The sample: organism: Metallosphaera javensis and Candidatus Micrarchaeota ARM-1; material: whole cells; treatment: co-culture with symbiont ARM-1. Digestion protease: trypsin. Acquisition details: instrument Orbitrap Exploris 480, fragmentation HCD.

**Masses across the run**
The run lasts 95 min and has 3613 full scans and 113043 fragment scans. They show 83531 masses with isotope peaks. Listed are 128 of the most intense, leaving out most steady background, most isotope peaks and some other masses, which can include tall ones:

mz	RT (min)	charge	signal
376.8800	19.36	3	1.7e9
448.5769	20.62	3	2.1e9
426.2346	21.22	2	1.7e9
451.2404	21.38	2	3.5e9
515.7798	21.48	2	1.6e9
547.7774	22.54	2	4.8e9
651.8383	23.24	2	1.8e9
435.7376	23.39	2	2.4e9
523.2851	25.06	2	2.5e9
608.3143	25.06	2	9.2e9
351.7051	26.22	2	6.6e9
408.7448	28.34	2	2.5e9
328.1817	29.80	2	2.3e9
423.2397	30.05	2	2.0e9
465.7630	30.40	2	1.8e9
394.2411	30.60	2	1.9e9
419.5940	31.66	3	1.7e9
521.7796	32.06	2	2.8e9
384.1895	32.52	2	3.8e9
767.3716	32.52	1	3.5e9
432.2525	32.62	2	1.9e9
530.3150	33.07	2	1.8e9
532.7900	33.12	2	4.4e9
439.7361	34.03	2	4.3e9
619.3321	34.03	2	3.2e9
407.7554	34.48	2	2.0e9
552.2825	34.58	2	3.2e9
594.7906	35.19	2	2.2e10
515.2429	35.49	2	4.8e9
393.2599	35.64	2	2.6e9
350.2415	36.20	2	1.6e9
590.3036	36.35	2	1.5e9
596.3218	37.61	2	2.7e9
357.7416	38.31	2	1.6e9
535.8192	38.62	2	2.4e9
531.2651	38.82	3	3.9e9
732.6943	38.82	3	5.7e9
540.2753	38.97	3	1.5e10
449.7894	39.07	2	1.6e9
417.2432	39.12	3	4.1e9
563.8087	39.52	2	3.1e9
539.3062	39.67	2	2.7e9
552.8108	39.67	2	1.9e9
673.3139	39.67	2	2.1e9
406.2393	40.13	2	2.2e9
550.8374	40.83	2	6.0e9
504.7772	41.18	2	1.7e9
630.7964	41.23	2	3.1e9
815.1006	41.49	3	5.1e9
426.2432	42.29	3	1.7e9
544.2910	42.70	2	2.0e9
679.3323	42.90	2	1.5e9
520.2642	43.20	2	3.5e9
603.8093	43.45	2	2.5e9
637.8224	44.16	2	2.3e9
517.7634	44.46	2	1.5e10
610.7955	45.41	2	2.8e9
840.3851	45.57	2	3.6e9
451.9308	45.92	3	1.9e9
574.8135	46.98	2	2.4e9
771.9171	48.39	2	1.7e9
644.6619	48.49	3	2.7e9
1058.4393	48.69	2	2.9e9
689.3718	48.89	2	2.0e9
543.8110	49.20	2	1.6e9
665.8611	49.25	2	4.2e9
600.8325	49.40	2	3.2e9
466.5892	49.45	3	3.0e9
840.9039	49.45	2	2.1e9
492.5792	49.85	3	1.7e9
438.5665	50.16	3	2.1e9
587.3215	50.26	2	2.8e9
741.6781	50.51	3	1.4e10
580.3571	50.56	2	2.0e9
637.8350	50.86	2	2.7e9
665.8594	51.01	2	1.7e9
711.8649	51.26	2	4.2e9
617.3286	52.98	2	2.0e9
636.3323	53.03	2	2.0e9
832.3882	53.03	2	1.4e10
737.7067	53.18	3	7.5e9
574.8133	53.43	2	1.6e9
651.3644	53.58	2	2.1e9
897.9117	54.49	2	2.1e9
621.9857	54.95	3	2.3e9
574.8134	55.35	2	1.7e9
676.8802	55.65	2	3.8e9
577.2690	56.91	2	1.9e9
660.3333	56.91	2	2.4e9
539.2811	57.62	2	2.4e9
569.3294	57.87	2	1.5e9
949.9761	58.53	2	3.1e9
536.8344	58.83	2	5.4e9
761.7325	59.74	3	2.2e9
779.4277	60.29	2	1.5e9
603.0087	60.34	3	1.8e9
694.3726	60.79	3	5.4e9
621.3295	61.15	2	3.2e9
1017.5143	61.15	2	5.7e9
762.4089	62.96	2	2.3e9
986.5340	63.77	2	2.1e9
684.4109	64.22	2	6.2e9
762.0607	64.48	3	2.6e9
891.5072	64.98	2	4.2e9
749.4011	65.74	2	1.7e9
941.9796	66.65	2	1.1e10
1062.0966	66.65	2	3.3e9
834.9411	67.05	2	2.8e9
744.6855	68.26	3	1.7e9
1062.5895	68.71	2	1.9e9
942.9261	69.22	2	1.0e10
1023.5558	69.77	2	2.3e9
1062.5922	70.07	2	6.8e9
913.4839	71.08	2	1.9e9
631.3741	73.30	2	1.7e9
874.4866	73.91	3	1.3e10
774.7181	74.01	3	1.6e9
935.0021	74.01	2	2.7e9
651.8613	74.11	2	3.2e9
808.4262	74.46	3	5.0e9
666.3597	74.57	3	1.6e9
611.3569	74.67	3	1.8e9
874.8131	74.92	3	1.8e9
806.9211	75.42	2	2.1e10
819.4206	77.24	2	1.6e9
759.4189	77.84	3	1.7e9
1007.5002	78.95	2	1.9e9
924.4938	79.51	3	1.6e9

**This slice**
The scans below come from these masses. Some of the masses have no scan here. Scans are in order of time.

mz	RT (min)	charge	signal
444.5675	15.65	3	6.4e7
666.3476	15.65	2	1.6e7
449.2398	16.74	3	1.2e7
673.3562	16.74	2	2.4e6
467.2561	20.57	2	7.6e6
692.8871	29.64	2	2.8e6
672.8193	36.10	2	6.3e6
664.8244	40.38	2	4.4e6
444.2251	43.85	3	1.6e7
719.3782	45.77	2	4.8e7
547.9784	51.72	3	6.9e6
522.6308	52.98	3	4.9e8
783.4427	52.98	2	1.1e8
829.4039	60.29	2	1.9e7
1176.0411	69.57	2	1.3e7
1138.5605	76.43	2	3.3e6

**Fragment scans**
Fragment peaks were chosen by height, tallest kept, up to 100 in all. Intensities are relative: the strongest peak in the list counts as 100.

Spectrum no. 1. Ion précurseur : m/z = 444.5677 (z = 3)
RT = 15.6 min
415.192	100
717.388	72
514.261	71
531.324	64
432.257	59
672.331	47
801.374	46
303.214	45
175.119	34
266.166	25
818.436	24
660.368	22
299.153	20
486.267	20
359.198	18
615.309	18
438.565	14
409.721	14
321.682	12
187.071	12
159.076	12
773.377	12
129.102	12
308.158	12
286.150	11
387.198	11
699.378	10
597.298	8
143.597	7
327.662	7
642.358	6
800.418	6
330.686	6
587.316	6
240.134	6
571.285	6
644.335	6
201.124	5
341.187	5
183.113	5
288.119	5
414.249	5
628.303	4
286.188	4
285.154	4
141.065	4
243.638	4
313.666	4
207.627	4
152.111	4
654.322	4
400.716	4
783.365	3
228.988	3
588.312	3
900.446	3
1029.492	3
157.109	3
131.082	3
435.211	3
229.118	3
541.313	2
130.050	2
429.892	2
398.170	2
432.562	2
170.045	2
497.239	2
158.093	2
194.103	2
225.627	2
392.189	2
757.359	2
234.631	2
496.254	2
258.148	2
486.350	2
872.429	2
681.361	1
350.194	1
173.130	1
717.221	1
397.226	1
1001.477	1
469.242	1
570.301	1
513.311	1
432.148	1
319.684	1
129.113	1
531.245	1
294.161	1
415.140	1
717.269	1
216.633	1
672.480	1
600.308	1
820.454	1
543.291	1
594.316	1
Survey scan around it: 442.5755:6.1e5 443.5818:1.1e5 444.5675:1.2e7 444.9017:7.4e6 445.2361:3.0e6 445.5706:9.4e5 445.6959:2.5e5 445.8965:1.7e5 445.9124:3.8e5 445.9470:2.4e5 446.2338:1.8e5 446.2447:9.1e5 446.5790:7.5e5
ID: REEVTGEVEKR [0.99]
Assignments: 129.113 is a1, 131.082 is internal TG-CO, 141.065 is internal TG-H2O, 143.597 is y2-NH3++, 152.111 is y2++, 157.109 is y1-H2O, 158.093 is y1-NH3, 159.076 is internal TG, 173.130 is internal VT-CO, 175.119 is y1, 183.113 is internal VT-H2O, 187.071 is internal GE, 201.124 is internal VT, 207.627 is y3-H2O++, 216.633 is y3++, 229.118 is internal EV, 266.166 is y4++, 286.150 is b2, 286.188 is y2-NH3, 288.119 is internal TGE, 299.153 is b5-H2O++, 303.214 is y2, 308.158 is b5++, 321.682 is y5-H2O++, 327.662 is b6-H2O++, 330.686 is y5++, 350.194 is y6-H2O++, 359.198 is y6++, 387.198 is a3, 392.189 is b7-H2O++, 398.170 is b3-NH3, 400.716 is y7-H2O++, 409.721 is y7++, 414.249 is y3-H2O, 415.192 is b3, 432.257 is y3, 438.565 is precursor-H2O+++, 486.267 is a4, 496.254 is b4-H2O, 497.239 is b4-NH3, 513.311 is y4-H2O, 514.261 is b4, 531.324 is y4, 587.316 is a5, 597.298 is b5-H2O, 615.309 is b5, 642.358 is y5-H2O, 644.335 is a6, 654.322 is b6-H2O, 660.368 is y5, 672.331 is b6, 699.378 is y6-H2O, 717.388 is y6, 773.377 is a7, 783.365 is b7-H2O, 801.374 is b7, 818.436 is y7, 900.446 is b8, 1029.492 is b9

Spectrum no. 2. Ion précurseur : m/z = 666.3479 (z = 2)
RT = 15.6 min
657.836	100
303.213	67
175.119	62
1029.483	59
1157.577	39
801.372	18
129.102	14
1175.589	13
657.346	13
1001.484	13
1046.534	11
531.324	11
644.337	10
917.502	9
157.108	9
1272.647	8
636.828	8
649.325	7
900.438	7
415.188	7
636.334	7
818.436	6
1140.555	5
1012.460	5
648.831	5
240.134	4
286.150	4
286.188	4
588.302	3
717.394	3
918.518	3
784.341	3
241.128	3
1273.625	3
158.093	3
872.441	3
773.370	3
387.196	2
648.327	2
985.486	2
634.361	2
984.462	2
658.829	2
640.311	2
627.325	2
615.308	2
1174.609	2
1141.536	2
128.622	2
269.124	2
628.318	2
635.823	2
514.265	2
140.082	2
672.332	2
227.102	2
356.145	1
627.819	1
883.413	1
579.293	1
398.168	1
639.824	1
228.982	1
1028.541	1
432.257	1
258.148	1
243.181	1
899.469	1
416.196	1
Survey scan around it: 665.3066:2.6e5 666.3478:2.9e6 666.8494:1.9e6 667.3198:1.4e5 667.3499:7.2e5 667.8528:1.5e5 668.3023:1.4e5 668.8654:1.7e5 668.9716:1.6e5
The same neutral mass as scan 1, in a different charge state and at about the same time. The peaks in common include that scan's b8, b9, y1, y2, y3, y4, y6 and y7.
ID: REEVTGEVEKR [0.99]
Assignments: 157.108 is y1-H2O, 158.093 is y1-NH3, 175.119 is y1, 269.124 is b2-NH3, 286.150 is b2, 286.188 is y2-NH3, 303.213 is y2, 387.196 is a3, 398.168 is b3-NH3, 432.257 is y3, 514.265 is b4, 531.324 is y4, 579.293 is b10++, 588.302 is y10++, 615.308 is b5, 644.337 is a6, 657.346 is precursor-H2O++, 657.836 is precursor-NH3++, 672.332 is b6, 717.394 is y6, 784.341 is b7-NH3, 801.372 is b7, 818.436 is y7, 872.441 is a8, 883.413 is b8-NH3, 900.438 is b8, 917.502 is y8, 1001.484 is a9, 1012.460 is b9-NH3, 1028.541 is y9-H2O, 1029.483 is b9, 1140.555 is b10-NH3, 1157.577 is b10, 1175.589 is y10

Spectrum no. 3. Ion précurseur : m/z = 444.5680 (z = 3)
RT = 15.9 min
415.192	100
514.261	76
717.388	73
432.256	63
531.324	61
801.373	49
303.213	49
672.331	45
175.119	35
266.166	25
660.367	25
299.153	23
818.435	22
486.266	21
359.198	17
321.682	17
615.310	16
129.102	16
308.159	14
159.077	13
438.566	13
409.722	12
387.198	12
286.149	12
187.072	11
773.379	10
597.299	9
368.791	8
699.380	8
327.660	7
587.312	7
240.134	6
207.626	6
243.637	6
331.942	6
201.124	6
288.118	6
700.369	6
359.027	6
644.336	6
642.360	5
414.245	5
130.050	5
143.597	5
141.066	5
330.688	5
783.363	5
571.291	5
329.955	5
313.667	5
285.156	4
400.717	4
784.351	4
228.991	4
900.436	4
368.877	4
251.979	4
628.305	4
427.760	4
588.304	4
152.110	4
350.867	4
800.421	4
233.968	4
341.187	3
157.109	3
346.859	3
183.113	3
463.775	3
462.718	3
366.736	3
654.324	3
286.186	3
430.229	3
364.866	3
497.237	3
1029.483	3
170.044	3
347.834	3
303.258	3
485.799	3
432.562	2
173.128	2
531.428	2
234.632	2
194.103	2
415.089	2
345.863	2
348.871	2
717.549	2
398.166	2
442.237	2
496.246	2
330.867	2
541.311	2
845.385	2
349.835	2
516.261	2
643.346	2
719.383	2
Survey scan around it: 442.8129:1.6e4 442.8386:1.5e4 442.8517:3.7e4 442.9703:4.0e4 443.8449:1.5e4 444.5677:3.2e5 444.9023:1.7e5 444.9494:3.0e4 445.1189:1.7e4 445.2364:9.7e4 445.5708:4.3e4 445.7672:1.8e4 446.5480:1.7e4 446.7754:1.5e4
The same precursor as scan 1 and at about the same time. Recurring here: scan 1's y4, y4++, y5, y5++, y6, y6++, y7 and y7++.
ID: REEVTGEVEKR [0.99]
Assignments: 141.066 is internal TG-H2O, 143.597 is y2-NH3++, 152.110 is y2++, 157.109 is y1-H2O, 159.077 is internal TG, 173.128 is internal VT-CO, 175.119 is y1, 183.113 is internal VT-H2O, 187.072 is internal GE, 201.124 is internal VT, 207.626 is y3-H2O++, 266.166 is y4++, 286.149 is b2, 286.186 is y2-NH3, 288.118 is internal TGE, 299.153 is b5-H2O++, 303.213 is y2, 308.159 is b5++, 321.682 is y5-H2O++, 330.688 is y5++, 359.198 is y6++, 387.198 is a3, 398.166 is b3-NH3, 400.717 is y7-H2O++, 409.722 is y7++, 414.245 is y3-H2O, 415.192 is b3, 432.256 is y3, 438.566 is precursor-H2O+++, 486.266 is a4, 496.246 is b4-H2O, 497.237 is b4-NH3, 514.261 is b4, 531.324 is y4, 587.312 is a5, 588.304 is y10++, 597.299 is b5-H2O, 615.310 is b5, 642.360 is y5-H2O, 643.346 is y5-NH3, 644.336 is a6, 654.324 is b6-H2O, 660.367 is y5, 672.331 is b6, 699.380 is y6-H2O, 700.369 is y6-NH3, 717.388 is y6, 773.379 is a7, 783.363 is b7-H2O, 784.351 is b7-NH3, 800.421 is y7-H2O, 801.373 is b7, 818.435 is y7, 900.436 is b8, 1029.483 is b9

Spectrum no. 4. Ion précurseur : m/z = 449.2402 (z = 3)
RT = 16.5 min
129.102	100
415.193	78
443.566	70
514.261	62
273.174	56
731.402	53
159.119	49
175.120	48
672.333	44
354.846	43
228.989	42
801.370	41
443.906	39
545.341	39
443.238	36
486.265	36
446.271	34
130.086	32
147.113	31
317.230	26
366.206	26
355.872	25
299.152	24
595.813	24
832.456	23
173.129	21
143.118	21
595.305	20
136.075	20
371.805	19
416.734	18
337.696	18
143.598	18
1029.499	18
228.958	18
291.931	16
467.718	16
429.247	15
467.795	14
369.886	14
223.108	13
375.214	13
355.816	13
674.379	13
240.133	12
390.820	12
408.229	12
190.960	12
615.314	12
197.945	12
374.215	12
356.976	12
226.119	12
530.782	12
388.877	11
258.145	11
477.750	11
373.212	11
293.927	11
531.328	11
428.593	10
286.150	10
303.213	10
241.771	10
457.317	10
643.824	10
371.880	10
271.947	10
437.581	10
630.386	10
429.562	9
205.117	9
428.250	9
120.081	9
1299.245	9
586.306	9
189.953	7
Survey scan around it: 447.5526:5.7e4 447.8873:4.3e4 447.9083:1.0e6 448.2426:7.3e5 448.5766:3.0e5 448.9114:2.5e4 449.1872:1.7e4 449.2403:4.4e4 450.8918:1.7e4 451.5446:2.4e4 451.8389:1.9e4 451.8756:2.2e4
Compared with scan 3, the neutral mass is about 14.02 Da heavier. Recurring here: scan 3's b2, b3, b4, b5, b6, b7, b9 and y1. Shifted by that mass, divided by the ion's charge: scan 3's y2 to 317.230, y2++ to 159.119, y3 to 446.271, y4 to 545.341, y4++ to 273.174.
ID: REEVTGEVEK(me)R [0.85]; else REEVTGEVE(me)KR [0.05]
Assignments (top candidate): 159.119 is y2++, 175.120 is y1, 240.133 is internal VTG-H2O, 258.145 is internal VTG, 273.174 is y4++, 286.150 is b2, 299.152 is b5-H2O++, 317.230 is y2, 337.696 is y5++, 366.206 is y6++, 415.193 is b3, 416.734 is y7++, 429.247 is y3-NH3, 443.238 is precursor-H2O+++, 443.566 is precursor-NH3+++, 446.271 is y3, 486.265 is a4, 514.261 is b4, 530.782 is y9++, 545.341 is y4, 586.306 is b10++, 595.305 is y10++, 615.314 is b5, 672.333 is b6, 674.379 is y5, 731.402 is y6, 801.370 is b7, 832.456 is y7, 1029.499 is b9

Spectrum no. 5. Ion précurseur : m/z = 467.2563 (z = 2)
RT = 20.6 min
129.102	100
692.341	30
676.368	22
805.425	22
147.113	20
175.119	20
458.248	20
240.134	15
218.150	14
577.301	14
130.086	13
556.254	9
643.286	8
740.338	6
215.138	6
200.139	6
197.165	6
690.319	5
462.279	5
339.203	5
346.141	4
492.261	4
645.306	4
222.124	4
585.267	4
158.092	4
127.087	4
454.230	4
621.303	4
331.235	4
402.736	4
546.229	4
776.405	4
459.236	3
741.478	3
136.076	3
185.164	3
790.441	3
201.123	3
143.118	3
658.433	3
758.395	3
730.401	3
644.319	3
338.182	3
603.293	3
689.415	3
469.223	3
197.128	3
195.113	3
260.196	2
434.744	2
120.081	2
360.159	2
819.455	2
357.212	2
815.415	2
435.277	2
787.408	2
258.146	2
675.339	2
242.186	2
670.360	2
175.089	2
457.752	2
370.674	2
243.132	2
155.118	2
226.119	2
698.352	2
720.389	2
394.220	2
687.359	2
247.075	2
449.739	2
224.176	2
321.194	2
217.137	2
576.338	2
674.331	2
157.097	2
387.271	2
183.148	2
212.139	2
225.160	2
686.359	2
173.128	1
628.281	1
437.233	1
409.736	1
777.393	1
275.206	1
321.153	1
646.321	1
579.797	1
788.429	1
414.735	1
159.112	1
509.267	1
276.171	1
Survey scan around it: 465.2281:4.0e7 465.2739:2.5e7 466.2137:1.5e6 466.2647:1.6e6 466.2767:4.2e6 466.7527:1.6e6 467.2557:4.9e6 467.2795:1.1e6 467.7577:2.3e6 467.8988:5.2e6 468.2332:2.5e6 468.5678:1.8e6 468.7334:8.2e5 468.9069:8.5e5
ID: EKVDMIAK [0.99]
Assignments: 129.102 is y1-H2O, 130.086 is y1-NH3, 147.113 is y1, 200.139 is y2-H2O, 201.123 is y2-NH3, 218.150 is y2, 240.134 is b2-H2O, 258.146 is b2, 331.235 is y3, 339.203 is b3-H2O, 346.141 is internal VDM, 357.212 is b3, 360.159 is internal DMI, 394.220 is y7-NH3++, 402.736 is y7++, 454.230 is b4-H2O, 458.248 is precursor-H2O++, 462.279 is y4, 577.301 is y5, 585.267 is b5-H2O, 603.293 is b5, 676.368 is y6, 698.352 is b6-H2O, 787.408 is b7

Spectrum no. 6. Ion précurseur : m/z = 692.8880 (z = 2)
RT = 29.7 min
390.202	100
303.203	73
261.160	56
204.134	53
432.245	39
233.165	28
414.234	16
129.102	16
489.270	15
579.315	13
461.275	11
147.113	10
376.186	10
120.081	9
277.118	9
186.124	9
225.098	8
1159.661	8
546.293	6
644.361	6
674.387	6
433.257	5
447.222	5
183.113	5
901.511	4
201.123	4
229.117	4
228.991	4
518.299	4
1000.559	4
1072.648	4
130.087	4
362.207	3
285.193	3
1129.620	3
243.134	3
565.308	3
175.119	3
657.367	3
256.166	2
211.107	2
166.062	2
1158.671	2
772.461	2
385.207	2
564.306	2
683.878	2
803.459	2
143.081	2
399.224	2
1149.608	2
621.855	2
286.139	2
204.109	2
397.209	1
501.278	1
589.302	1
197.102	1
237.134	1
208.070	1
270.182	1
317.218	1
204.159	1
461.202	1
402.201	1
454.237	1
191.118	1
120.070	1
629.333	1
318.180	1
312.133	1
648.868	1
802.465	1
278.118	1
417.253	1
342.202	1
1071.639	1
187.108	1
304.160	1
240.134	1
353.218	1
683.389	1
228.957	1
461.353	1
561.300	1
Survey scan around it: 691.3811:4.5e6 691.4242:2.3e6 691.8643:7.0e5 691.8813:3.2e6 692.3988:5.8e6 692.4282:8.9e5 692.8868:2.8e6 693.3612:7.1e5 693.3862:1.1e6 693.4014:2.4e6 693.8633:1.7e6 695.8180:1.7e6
ID: AALEVEKPEISAK [0.85]
Assignments: 129.102 is y1-H2O, 130.087 is y1-NH3, 143.081 is b2, 147.113 is y1, 201.123 is y2-NH3, 256.166 is b3, 362.207 is b7-H2O++, 385.207 is b4, 565.308 is y10++, 621.855 is y11++, 644.361 is y6, 657.367 is y12++, 683.878 is precursor-H2O++, 772.461 is y7, 901.511 is y8, 1000.559 is y9, 1129.620 is y10, 1149.608 is b11-H2O

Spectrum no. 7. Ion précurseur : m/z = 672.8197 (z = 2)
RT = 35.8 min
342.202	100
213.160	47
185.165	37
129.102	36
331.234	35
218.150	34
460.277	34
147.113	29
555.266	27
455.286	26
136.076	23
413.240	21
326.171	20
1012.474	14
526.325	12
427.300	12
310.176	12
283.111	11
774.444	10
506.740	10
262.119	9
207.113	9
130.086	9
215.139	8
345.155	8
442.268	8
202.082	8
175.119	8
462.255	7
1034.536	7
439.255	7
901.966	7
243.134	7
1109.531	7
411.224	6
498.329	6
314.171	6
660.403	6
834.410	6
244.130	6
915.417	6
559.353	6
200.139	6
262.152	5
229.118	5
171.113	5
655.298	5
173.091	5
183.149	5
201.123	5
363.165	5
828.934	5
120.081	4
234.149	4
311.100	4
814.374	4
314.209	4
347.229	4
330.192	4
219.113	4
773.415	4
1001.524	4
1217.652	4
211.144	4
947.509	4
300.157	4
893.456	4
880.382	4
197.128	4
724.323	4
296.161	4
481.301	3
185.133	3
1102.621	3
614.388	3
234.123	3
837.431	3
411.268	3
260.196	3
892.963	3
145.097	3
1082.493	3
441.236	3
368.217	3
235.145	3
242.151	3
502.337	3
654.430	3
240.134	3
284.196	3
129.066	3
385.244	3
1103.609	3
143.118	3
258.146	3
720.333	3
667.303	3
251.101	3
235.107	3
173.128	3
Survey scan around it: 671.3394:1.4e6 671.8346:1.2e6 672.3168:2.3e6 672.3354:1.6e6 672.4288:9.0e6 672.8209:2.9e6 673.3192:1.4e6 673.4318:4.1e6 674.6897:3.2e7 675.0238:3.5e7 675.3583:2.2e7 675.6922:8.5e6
ID: AYPPTFNYNEK with an M+1 precursor [0.85]
Assignments: 120.081 is Imm-F, 129.102 is y1-H2O, 130.086 is y1-NH3, 136.076 is Imm-Y, 147.113 is y1, 207.113 is a2, 235.107 is b2, 258.146 is y2-H2O, 506.740 is y8++, 555.266 is y9++, 667.303 is y5, 814.374 is y6, 915.417 is y7, 1012.474 is y8, 1109.531 is y9

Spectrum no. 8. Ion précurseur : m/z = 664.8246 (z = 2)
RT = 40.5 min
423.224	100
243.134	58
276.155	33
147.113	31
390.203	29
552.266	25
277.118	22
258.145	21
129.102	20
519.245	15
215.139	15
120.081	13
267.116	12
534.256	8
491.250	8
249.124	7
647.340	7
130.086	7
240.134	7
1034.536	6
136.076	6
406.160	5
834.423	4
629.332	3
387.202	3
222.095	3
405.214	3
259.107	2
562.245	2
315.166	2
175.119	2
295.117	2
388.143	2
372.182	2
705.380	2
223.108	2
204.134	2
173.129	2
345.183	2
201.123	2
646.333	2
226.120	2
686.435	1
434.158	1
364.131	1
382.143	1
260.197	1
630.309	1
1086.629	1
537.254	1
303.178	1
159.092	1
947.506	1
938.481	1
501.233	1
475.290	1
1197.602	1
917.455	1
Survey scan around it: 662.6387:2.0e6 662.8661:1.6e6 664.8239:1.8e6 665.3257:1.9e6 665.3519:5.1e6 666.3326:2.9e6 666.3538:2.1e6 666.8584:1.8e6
ID: MYSIETENLTK [0.90]
Assignments: 129.102 is y1-H2O, 130.086 is y1-NH3, 136.076 is Imm-Y, 147.113 is y1, 267.116 is a2, 364.131 is b3-H2O, 382.143 is b3, 475.290 is y4, 705.380 is y6, 834.423 is y7, 947.506 is y8, 1034.536 is y9, 1197.602 is y10

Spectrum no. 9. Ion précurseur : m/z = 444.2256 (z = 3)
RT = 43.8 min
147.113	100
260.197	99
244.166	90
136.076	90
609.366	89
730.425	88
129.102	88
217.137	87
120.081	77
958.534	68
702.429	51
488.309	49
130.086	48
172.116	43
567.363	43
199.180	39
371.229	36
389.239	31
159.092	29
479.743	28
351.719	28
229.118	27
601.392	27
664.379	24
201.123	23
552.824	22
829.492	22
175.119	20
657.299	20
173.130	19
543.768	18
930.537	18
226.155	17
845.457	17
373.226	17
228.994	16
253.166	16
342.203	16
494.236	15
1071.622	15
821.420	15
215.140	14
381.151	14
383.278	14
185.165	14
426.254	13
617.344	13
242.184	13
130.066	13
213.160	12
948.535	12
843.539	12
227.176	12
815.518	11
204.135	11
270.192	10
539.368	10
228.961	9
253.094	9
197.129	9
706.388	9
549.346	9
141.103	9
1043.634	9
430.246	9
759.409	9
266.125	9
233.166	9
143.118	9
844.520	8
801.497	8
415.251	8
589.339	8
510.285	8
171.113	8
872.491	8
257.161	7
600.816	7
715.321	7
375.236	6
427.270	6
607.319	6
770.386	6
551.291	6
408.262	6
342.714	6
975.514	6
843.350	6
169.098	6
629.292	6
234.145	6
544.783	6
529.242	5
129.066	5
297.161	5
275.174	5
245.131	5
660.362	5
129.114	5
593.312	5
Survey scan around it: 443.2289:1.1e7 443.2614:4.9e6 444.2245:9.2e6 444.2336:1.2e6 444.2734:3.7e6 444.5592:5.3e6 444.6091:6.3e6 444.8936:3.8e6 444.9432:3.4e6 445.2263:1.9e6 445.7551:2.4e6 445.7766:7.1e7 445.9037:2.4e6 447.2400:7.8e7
ID: MIGAHDLYWPK [0.99]
Assignments: 129.102 is y1-H2O, 130.086 is y1-NH3, 136.076 is Imm-Y, 147.113 is y1, 159.092 is Imm-W, 217.137 is a2, 226.155 is y2-H2O, 244.166 is y2, 245.131 is b2, 266.125 is internal GAH, 297.161 is y4++, 381.151 is internal GAHD, 430.246 is y3, 479.743 is y7++, 529.242 is internal HDLY, 543.768 is y9++, 593.312 is y4, 706.388 is y5, 821.420 is y6
Probably co-isolated: ILRPSYLVELK/3 at m/z 444.27, with 227.176 is b2, 260.197 is y2, 383.278 is b3, 389.239 is y3, 488.309 is y4, 567.363 is b5, 601.392 is y5, 730.425 is b6, 948.535 is y8, 1071.622 is b9

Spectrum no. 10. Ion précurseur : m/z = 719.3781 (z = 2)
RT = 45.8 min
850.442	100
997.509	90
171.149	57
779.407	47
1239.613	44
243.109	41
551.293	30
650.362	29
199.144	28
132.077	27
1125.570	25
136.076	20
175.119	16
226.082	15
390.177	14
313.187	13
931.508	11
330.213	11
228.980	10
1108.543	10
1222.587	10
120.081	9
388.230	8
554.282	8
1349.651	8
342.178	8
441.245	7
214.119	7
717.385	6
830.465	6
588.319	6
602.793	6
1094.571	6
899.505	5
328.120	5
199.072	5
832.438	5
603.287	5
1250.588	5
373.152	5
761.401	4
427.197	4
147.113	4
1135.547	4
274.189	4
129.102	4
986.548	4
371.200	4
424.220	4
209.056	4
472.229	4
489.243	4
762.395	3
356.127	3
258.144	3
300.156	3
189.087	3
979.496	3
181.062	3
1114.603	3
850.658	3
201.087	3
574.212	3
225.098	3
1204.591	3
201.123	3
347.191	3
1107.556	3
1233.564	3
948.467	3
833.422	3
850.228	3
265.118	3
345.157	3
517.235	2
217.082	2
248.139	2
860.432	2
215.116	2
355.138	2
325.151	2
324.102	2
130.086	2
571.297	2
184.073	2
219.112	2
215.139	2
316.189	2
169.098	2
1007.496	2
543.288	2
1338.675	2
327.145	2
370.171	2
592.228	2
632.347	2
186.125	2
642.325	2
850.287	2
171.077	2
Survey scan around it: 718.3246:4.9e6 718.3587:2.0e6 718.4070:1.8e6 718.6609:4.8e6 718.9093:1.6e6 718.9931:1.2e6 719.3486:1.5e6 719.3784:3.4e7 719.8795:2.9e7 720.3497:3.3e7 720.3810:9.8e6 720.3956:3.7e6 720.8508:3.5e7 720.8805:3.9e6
ID: VVNQFAEVYNVR [0.99]
Assignments: 120.081 is Imm-F, 136.076 is Imm-Y, 171.149 is a2, 175.119 is y1, 186.125 is internal VN-CO, 199.144 is b2, 201.087 is internal AE, 214.119 is internal VN, 215.116 is internal NQ-CO, 219.112 is internal FA, 243.109 is internal NQ, 274.189 is y2, 300.156 is internal AEV, 313.187 is b3, 342.178 is internal VNQ, 371.200 is y3-NH3, 388.230 is y3, 390.177 is internal NQF, 424.220 is b4-NH3, 441.245 is b4, 489.243 is internal VNQF, 551.293 is y4, 554.282 is y9-H2O++, 588.319 is b5, 642.325 is b6-NH3, 650.362 is y5, 761.401 is y6-H2O, 779.407 is y6, 832.438 is y7-H2O, 833.422 is y7-NH3, 850.442 is y7, 979.496 is y8-H2O, 997.509 is y8, 1107.556 is y9-H2O, 1108.543 is y9-NH3, 1125.570 is y9, 1222.587 is y10-NH3, 1239.613 is y10, 1338.675 is y11

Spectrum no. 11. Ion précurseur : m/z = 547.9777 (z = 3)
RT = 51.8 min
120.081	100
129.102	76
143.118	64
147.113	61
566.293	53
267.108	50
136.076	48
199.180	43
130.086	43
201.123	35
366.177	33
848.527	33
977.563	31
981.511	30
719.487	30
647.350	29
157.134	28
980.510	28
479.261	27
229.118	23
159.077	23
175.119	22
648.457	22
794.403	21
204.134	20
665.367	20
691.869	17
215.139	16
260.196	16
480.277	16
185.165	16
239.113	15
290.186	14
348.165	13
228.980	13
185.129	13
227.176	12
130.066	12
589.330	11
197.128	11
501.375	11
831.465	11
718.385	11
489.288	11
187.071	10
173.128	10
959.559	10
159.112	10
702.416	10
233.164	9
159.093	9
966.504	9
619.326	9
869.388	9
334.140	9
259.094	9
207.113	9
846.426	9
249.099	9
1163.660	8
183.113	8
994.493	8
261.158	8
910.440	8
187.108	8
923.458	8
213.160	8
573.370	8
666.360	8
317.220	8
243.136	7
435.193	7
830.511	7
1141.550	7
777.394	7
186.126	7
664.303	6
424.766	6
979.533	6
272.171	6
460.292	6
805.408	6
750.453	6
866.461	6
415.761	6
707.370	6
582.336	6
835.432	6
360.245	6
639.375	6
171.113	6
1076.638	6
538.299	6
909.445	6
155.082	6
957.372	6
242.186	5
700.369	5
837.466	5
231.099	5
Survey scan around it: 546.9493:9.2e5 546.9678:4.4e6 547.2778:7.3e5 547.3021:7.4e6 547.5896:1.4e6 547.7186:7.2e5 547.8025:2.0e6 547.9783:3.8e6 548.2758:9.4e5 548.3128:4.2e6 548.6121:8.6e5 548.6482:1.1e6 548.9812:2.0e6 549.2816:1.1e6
ID: HEVLSVEEAFK(me)VLK [0.90]
Assignments: 120.081 is Imm-F, 129.102 is y1-H2O, 130.086 is y1-NH3, 147.113 is y1, 159.112 is internal SV-CO, 173.128 is internal LS-CO, 183.113 is internal LS-H2O, 185.165 is internal VL-CO, 187.108 is internal SV, 201.123 is internal LS, 213.160 is internal VL, 229.118 is internal EV, 231.099 is internal EE-CO, 239.113 is a2, 242.186 is y2-H2O, 249.099 is b2-H2O, 259.094 is internal EE, 260.196 is y2, 267.108 is b2, 290.186 is internal FK(me), 348.165 is b3-H2O, 360.245 is y6++, 366.177 is b3, 415.761 is y7-H2O++, 424.766 is y7++, 460.292 is internal AFK(me)V, 479.261 is b4, 480.277 is y8-H2O++, 489.288 is y8++, 501.375 is y4, 538.299 is a5, 566.293 is b5, 582.336 is y10++, 647.350 is b6-H2O, 665.367 is b6, 691.869 is b12++, 719.487 is y6, 794.403 is b7, 830.511 is y7-H2O, 848.527 is y7, 923.458 is b8, 959.559 is y8-H2O, 977.563 is y8, 994.493 is b9, 1076.638 is y9, 1141.550 is b10, 1163.660 is y10

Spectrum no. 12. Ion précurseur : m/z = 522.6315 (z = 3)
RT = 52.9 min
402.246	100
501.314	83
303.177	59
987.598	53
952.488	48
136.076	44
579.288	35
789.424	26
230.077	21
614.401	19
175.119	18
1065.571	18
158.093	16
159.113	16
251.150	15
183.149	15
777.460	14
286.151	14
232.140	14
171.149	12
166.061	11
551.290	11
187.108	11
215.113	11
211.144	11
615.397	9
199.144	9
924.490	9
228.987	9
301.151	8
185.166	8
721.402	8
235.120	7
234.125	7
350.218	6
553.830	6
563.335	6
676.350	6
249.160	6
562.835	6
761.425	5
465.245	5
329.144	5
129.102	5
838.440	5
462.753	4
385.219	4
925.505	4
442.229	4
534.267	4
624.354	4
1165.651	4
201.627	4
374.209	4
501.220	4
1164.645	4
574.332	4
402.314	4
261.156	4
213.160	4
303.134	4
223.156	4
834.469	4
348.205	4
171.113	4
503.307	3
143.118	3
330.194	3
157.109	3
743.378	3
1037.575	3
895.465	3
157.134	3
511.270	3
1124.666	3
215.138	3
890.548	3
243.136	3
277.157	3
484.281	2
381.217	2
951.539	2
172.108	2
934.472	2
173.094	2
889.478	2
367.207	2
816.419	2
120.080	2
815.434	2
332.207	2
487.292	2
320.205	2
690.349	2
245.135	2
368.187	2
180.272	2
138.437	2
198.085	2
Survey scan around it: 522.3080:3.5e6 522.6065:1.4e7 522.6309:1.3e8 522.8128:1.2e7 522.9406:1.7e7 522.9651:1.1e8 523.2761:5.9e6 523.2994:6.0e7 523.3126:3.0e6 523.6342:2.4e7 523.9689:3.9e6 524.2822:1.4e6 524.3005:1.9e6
ID: GGDVIHPIYIVVAGR [0.99]
Assignments: 136.076 is Imm-Y, 143.118 is internal VA-CO, 157.109 is y1-H2O, 158.093 is y1-NH3, 171.113 is internal VA, 171.149 is internal VV-CO, 175.119 is y1, 183.149 is internal PI-CO, 185.166 is internal VI-CO, 199.144 is internal VV, 201.627 is y4++, 211.144 is internal PI, 213.160 is internal VI, 215.113 is y2-NH3, 223.156 is internal IH-CO, 230.077 is b3, 232.140 is y2, 235.120 is internal HP, 251.150 is internal IH, 286.151 is y3-NH3, 301.151 is a4, 303.177 is y3, 329.144 is b4, 348.205 is internal IHP, 350.218 is internal VIH, 374.209 is internal PIY, 385.219 is y4-NH3, 402.246 is y4, 442.229 is b5, 465.245 is internal DVIH, 487.292 is internal PIYI, 501.314 is y5, 551.290 is a6, 562.835 is y10++, 563.335 is y10++ isotope, 579.288 is b6, 614.401 is y6, 761.425 is a8, 777.460 is y7, 789.424 is b8, 890.548 is y8, 924.490 is a9, 934.472 is b9-H2O, 952.488 is b9, 987.598 is y9, 1037.575 is a10, 1065.571 is b10, 1124.666 is y10, 1164.645 is b11, 1165.651 is b11 isotope

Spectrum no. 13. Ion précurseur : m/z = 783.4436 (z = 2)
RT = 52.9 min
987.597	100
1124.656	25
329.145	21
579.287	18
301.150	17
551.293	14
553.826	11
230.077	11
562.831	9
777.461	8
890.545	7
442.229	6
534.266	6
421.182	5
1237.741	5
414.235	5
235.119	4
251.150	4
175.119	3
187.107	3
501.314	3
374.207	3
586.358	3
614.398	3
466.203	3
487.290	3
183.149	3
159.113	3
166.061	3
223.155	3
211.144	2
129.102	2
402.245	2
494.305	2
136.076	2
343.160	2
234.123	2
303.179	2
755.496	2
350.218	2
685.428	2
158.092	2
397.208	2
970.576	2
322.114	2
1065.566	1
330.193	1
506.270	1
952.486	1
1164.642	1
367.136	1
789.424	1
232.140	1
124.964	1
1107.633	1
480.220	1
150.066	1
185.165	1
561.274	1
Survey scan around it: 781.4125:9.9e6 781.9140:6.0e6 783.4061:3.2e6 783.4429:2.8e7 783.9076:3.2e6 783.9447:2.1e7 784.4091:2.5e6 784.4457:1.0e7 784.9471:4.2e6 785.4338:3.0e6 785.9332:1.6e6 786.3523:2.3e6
The same neutral mass as scan 12, in a different charge state and at about the same time. Shared peaks include scan 12's y4, y5, y6, y7, y8, y9, y10 and y10++.
ID: GGDVIHPIYIVVAGR [0.99]
Assignments: 136.076 is Imm-Y, 158.092 is y1-NH3, 175.119 is y1, 183.149 is internal PI-CO, 211.144 is internal PI, 223.155 is internal IH-CO, 230.077 is b3, 232.140 is y2, 235.119 is internal HP, 251.150 is internal IH, 301.150 is a4, 303.179 is y3, 329.145 is b4, 350.218 is internal VIH, 374.207 is internal PIY, 402.245 is y4, 414.235 is a5, 442.229 is b5, 487.290 is internal PIYI, 494.305 is y9++, 501.314 is y5, 551.293 is a6, 561.274 is b6-H2O, 562.831 is y10++, 579.287 is b6, 586.358 is internal PIYIV, 614.398 is y6, 685.428 is internal PIYIVV, 777.461 is y7, 789.424 is b8, 890.545 is y8, 952.486 is b9, 970.576 is y9-NH3, 987.597 is y9, 1065.566 is b10, 1107.633 is y10-NH3, 1124.656 is y10, 1164.642 is b11, 1237.741 is y11

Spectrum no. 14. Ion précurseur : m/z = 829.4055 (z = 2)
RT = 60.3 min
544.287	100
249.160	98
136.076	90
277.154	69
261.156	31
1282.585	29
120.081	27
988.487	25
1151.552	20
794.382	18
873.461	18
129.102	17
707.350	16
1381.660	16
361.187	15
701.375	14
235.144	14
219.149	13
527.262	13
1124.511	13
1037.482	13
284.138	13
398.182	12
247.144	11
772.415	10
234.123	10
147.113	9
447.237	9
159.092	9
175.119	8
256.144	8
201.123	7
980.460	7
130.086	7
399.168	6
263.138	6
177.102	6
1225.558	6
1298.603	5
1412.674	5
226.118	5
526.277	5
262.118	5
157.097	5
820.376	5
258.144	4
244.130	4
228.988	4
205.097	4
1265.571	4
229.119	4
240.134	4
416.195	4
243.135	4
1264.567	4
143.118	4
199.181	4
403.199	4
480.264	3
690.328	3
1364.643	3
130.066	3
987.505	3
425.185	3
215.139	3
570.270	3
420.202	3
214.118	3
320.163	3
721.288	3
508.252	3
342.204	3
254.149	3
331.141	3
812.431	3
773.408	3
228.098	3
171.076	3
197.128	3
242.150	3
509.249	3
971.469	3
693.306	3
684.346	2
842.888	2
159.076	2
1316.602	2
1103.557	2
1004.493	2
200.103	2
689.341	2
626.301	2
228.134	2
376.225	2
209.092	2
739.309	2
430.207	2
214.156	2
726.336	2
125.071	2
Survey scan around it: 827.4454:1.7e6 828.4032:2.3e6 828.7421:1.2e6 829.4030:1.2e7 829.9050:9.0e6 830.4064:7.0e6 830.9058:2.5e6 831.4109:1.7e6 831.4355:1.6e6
ID: IYVGTSGWSYPWNK [0.99]
Assignments: 129.102 is y1-H2O, 130.086 is y1-NH3, 136.076 is Imm-Y, 147.113 is y1, 157.097 is internal VG, 159.076 is internal GT, 159.092 is Imm-W, 235.144 is internal YV-CO, 240.134 is internal VGT-H2O, 244.130 is y2-NH3, 249.160 is a2, 256.144 is internal PW-CO, 258.144 is internal VGT, 261.156 is y2, 263.138 is internal YV, 277.154 is b2, 284.138 is internal PW, 320.163 is internal YVG, 331.141 is internal SGW, 376.225 is b3, 398.182 is internal PWN, 430.207 is y3-NH3, 447.237 is y3, 526.277 is y4-H2O, 527.262 is y4-NH3, 544.287 is y4, 690.328 is y5-NH3, 707.350 is y5, 794.382 is y6, 980.460 is y7, 1037.482 is y8, 1124.511 is y9, 1225.558 is y10, 1264.567 is y11-H2O, 1265.571 is y11-H2O isotope, 1282.585 is y11, 1381.660 is y12

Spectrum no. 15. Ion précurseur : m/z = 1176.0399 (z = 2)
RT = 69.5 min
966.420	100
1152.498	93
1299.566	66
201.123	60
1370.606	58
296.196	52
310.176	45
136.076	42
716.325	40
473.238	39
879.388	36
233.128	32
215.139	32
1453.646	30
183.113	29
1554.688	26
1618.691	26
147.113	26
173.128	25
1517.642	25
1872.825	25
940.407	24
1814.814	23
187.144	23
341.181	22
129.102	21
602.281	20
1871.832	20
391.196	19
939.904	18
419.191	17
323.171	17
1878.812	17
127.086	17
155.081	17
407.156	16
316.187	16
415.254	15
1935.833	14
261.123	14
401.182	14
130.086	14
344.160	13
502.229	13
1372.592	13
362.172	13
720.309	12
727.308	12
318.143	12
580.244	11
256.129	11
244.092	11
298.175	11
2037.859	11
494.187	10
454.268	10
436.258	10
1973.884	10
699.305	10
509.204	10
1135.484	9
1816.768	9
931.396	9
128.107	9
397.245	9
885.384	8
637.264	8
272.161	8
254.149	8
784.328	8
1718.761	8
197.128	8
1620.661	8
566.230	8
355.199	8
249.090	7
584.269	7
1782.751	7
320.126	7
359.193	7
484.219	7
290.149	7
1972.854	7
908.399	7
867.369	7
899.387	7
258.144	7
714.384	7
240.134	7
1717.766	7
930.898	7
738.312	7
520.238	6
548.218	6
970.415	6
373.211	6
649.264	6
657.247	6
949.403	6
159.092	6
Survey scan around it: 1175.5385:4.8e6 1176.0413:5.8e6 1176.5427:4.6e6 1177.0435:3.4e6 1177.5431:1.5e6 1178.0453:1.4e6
ID: VTITGPYTMAYWSYNEYYK with an M+1 precursor [0.99]
Assignments: 127.086 is internal GP-CO, 129.102 is y1-H2O, 130.086 is y1-NH3, 136.076 is Imm-Y, 147.113 is y1, 155.081 is internal GP, 159.092 is Imm-W, 173.128 is a2, 183.113 is b2-H2O, 187.144 is internal TI-CO, 197.128 is internal TI-H2O, 201.123 is b2, 215.139 is internal TI, 233.128 is internal PY-CO, 244.092 is internal NE, 254.149 is internal ITG-H2O, 256.129 is internal TGP, 261.123 is internal PY, 272.161 is internal ITG, 296.196 is b3-H2O, 298.175 is internal TIT-H2O, 310.176 is y2, 316.187 is internal TIT, 318.143 is internal GPY, 344.160 is internal PYT-H2O, 362.172 is internal PYT, 373.211 is internal TITG, 397.245 is b4-H2O, 407.156 is internal YNE, 415.254 is b4, 419.191 is internal TGPY, 454.268 is b5-H2O, 473.238 is y3, 494.187 is internal SYNE, 584.269 is y4-H2O, 602.281 is y4, 714.384 is b7-H2O, 716.325 is y5, 727.308 is internal PYTMAY, 879.388 is y6, 930.898 is y14-H2O++, 931.396 is y14-NH3++, 939.904 is y14++, 940.407 is y14++ isotope, 966.420 is y7, 1152.498 is y8, 1517.642 is y11, 1618.691 is y12, 1878.812 is y14, 1935.833 is y15

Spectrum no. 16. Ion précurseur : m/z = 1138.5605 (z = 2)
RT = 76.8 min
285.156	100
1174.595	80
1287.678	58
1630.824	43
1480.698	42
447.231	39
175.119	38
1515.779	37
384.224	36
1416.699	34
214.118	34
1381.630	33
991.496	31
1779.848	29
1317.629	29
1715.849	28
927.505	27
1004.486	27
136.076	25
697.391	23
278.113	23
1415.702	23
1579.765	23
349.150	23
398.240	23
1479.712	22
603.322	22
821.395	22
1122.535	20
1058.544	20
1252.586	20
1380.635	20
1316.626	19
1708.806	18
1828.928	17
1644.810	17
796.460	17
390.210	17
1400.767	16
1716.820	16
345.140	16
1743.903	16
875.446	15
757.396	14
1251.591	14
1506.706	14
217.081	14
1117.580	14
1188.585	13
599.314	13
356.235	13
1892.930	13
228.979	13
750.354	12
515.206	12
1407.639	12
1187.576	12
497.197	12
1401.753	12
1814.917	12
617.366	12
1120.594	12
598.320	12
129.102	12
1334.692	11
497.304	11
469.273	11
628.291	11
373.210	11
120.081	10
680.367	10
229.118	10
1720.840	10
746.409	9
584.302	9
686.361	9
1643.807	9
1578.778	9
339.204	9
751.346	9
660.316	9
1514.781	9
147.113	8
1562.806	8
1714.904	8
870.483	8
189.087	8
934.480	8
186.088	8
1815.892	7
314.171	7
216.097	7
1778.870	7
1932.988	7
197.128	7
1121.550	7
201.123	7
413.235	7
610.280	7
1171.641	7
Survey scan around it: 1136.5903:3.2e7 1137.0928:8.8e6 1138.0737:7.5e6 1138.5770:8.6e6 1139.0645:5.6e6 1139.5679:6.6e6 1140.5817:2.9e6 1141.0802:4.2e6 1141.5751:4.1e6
ID: SEQSTIDDILGLEEESLLER [0.99]
Assignments: 175.119 is y1, 189.087 is a2, 217.081 is b2, 345.140 is b3, 515.206 is b5-H2O, 617.366 is y5, 628.291 is b6-H2O, 746.409 is y6, 875.446 is y7, 1004.486 is y8, 1117.580 is y9, 1174.595 is y10, 1287.678 is y11, 1400.767 is y12, 1515.779 is y13, 1630.824 is y14, 1743.903 is y15

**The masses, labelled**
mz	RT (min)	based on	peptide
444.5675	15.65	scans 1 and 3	REEVTGEVEKR
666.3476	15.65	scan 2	REEVTGEVEKR
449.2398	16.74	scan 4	REEVTGEVEK(me)R (site uncertain)
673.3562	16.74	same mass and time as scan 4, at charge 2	REEVTGEVEK(me)R (site uncertain)
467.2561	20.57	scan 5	EKVDMIAK
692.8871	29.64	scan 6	AALEVEKPEISAK
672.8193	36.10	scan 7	AYPPTFNYNEK with an M+1 precursor
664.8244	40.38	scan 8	MYSIETENLTK
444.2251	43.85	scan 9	MIGAHDLYWPK
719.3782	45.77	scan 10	VVNQFAEVYNVR
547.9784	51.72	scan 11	HEVLSVEEAFK(me)VLK
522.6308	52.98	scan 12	GGDVIHPIYIVVAGR
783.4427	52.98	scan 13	GGDVIHPIYIVVAGR
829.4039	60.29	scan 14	IYVGTSGWSYPWNK
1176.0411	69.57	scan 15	VTITGPYTMAYWSYNEYYK with an M+1 precursor
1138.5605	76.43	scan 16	SEQSTIDDILGLEEESLLER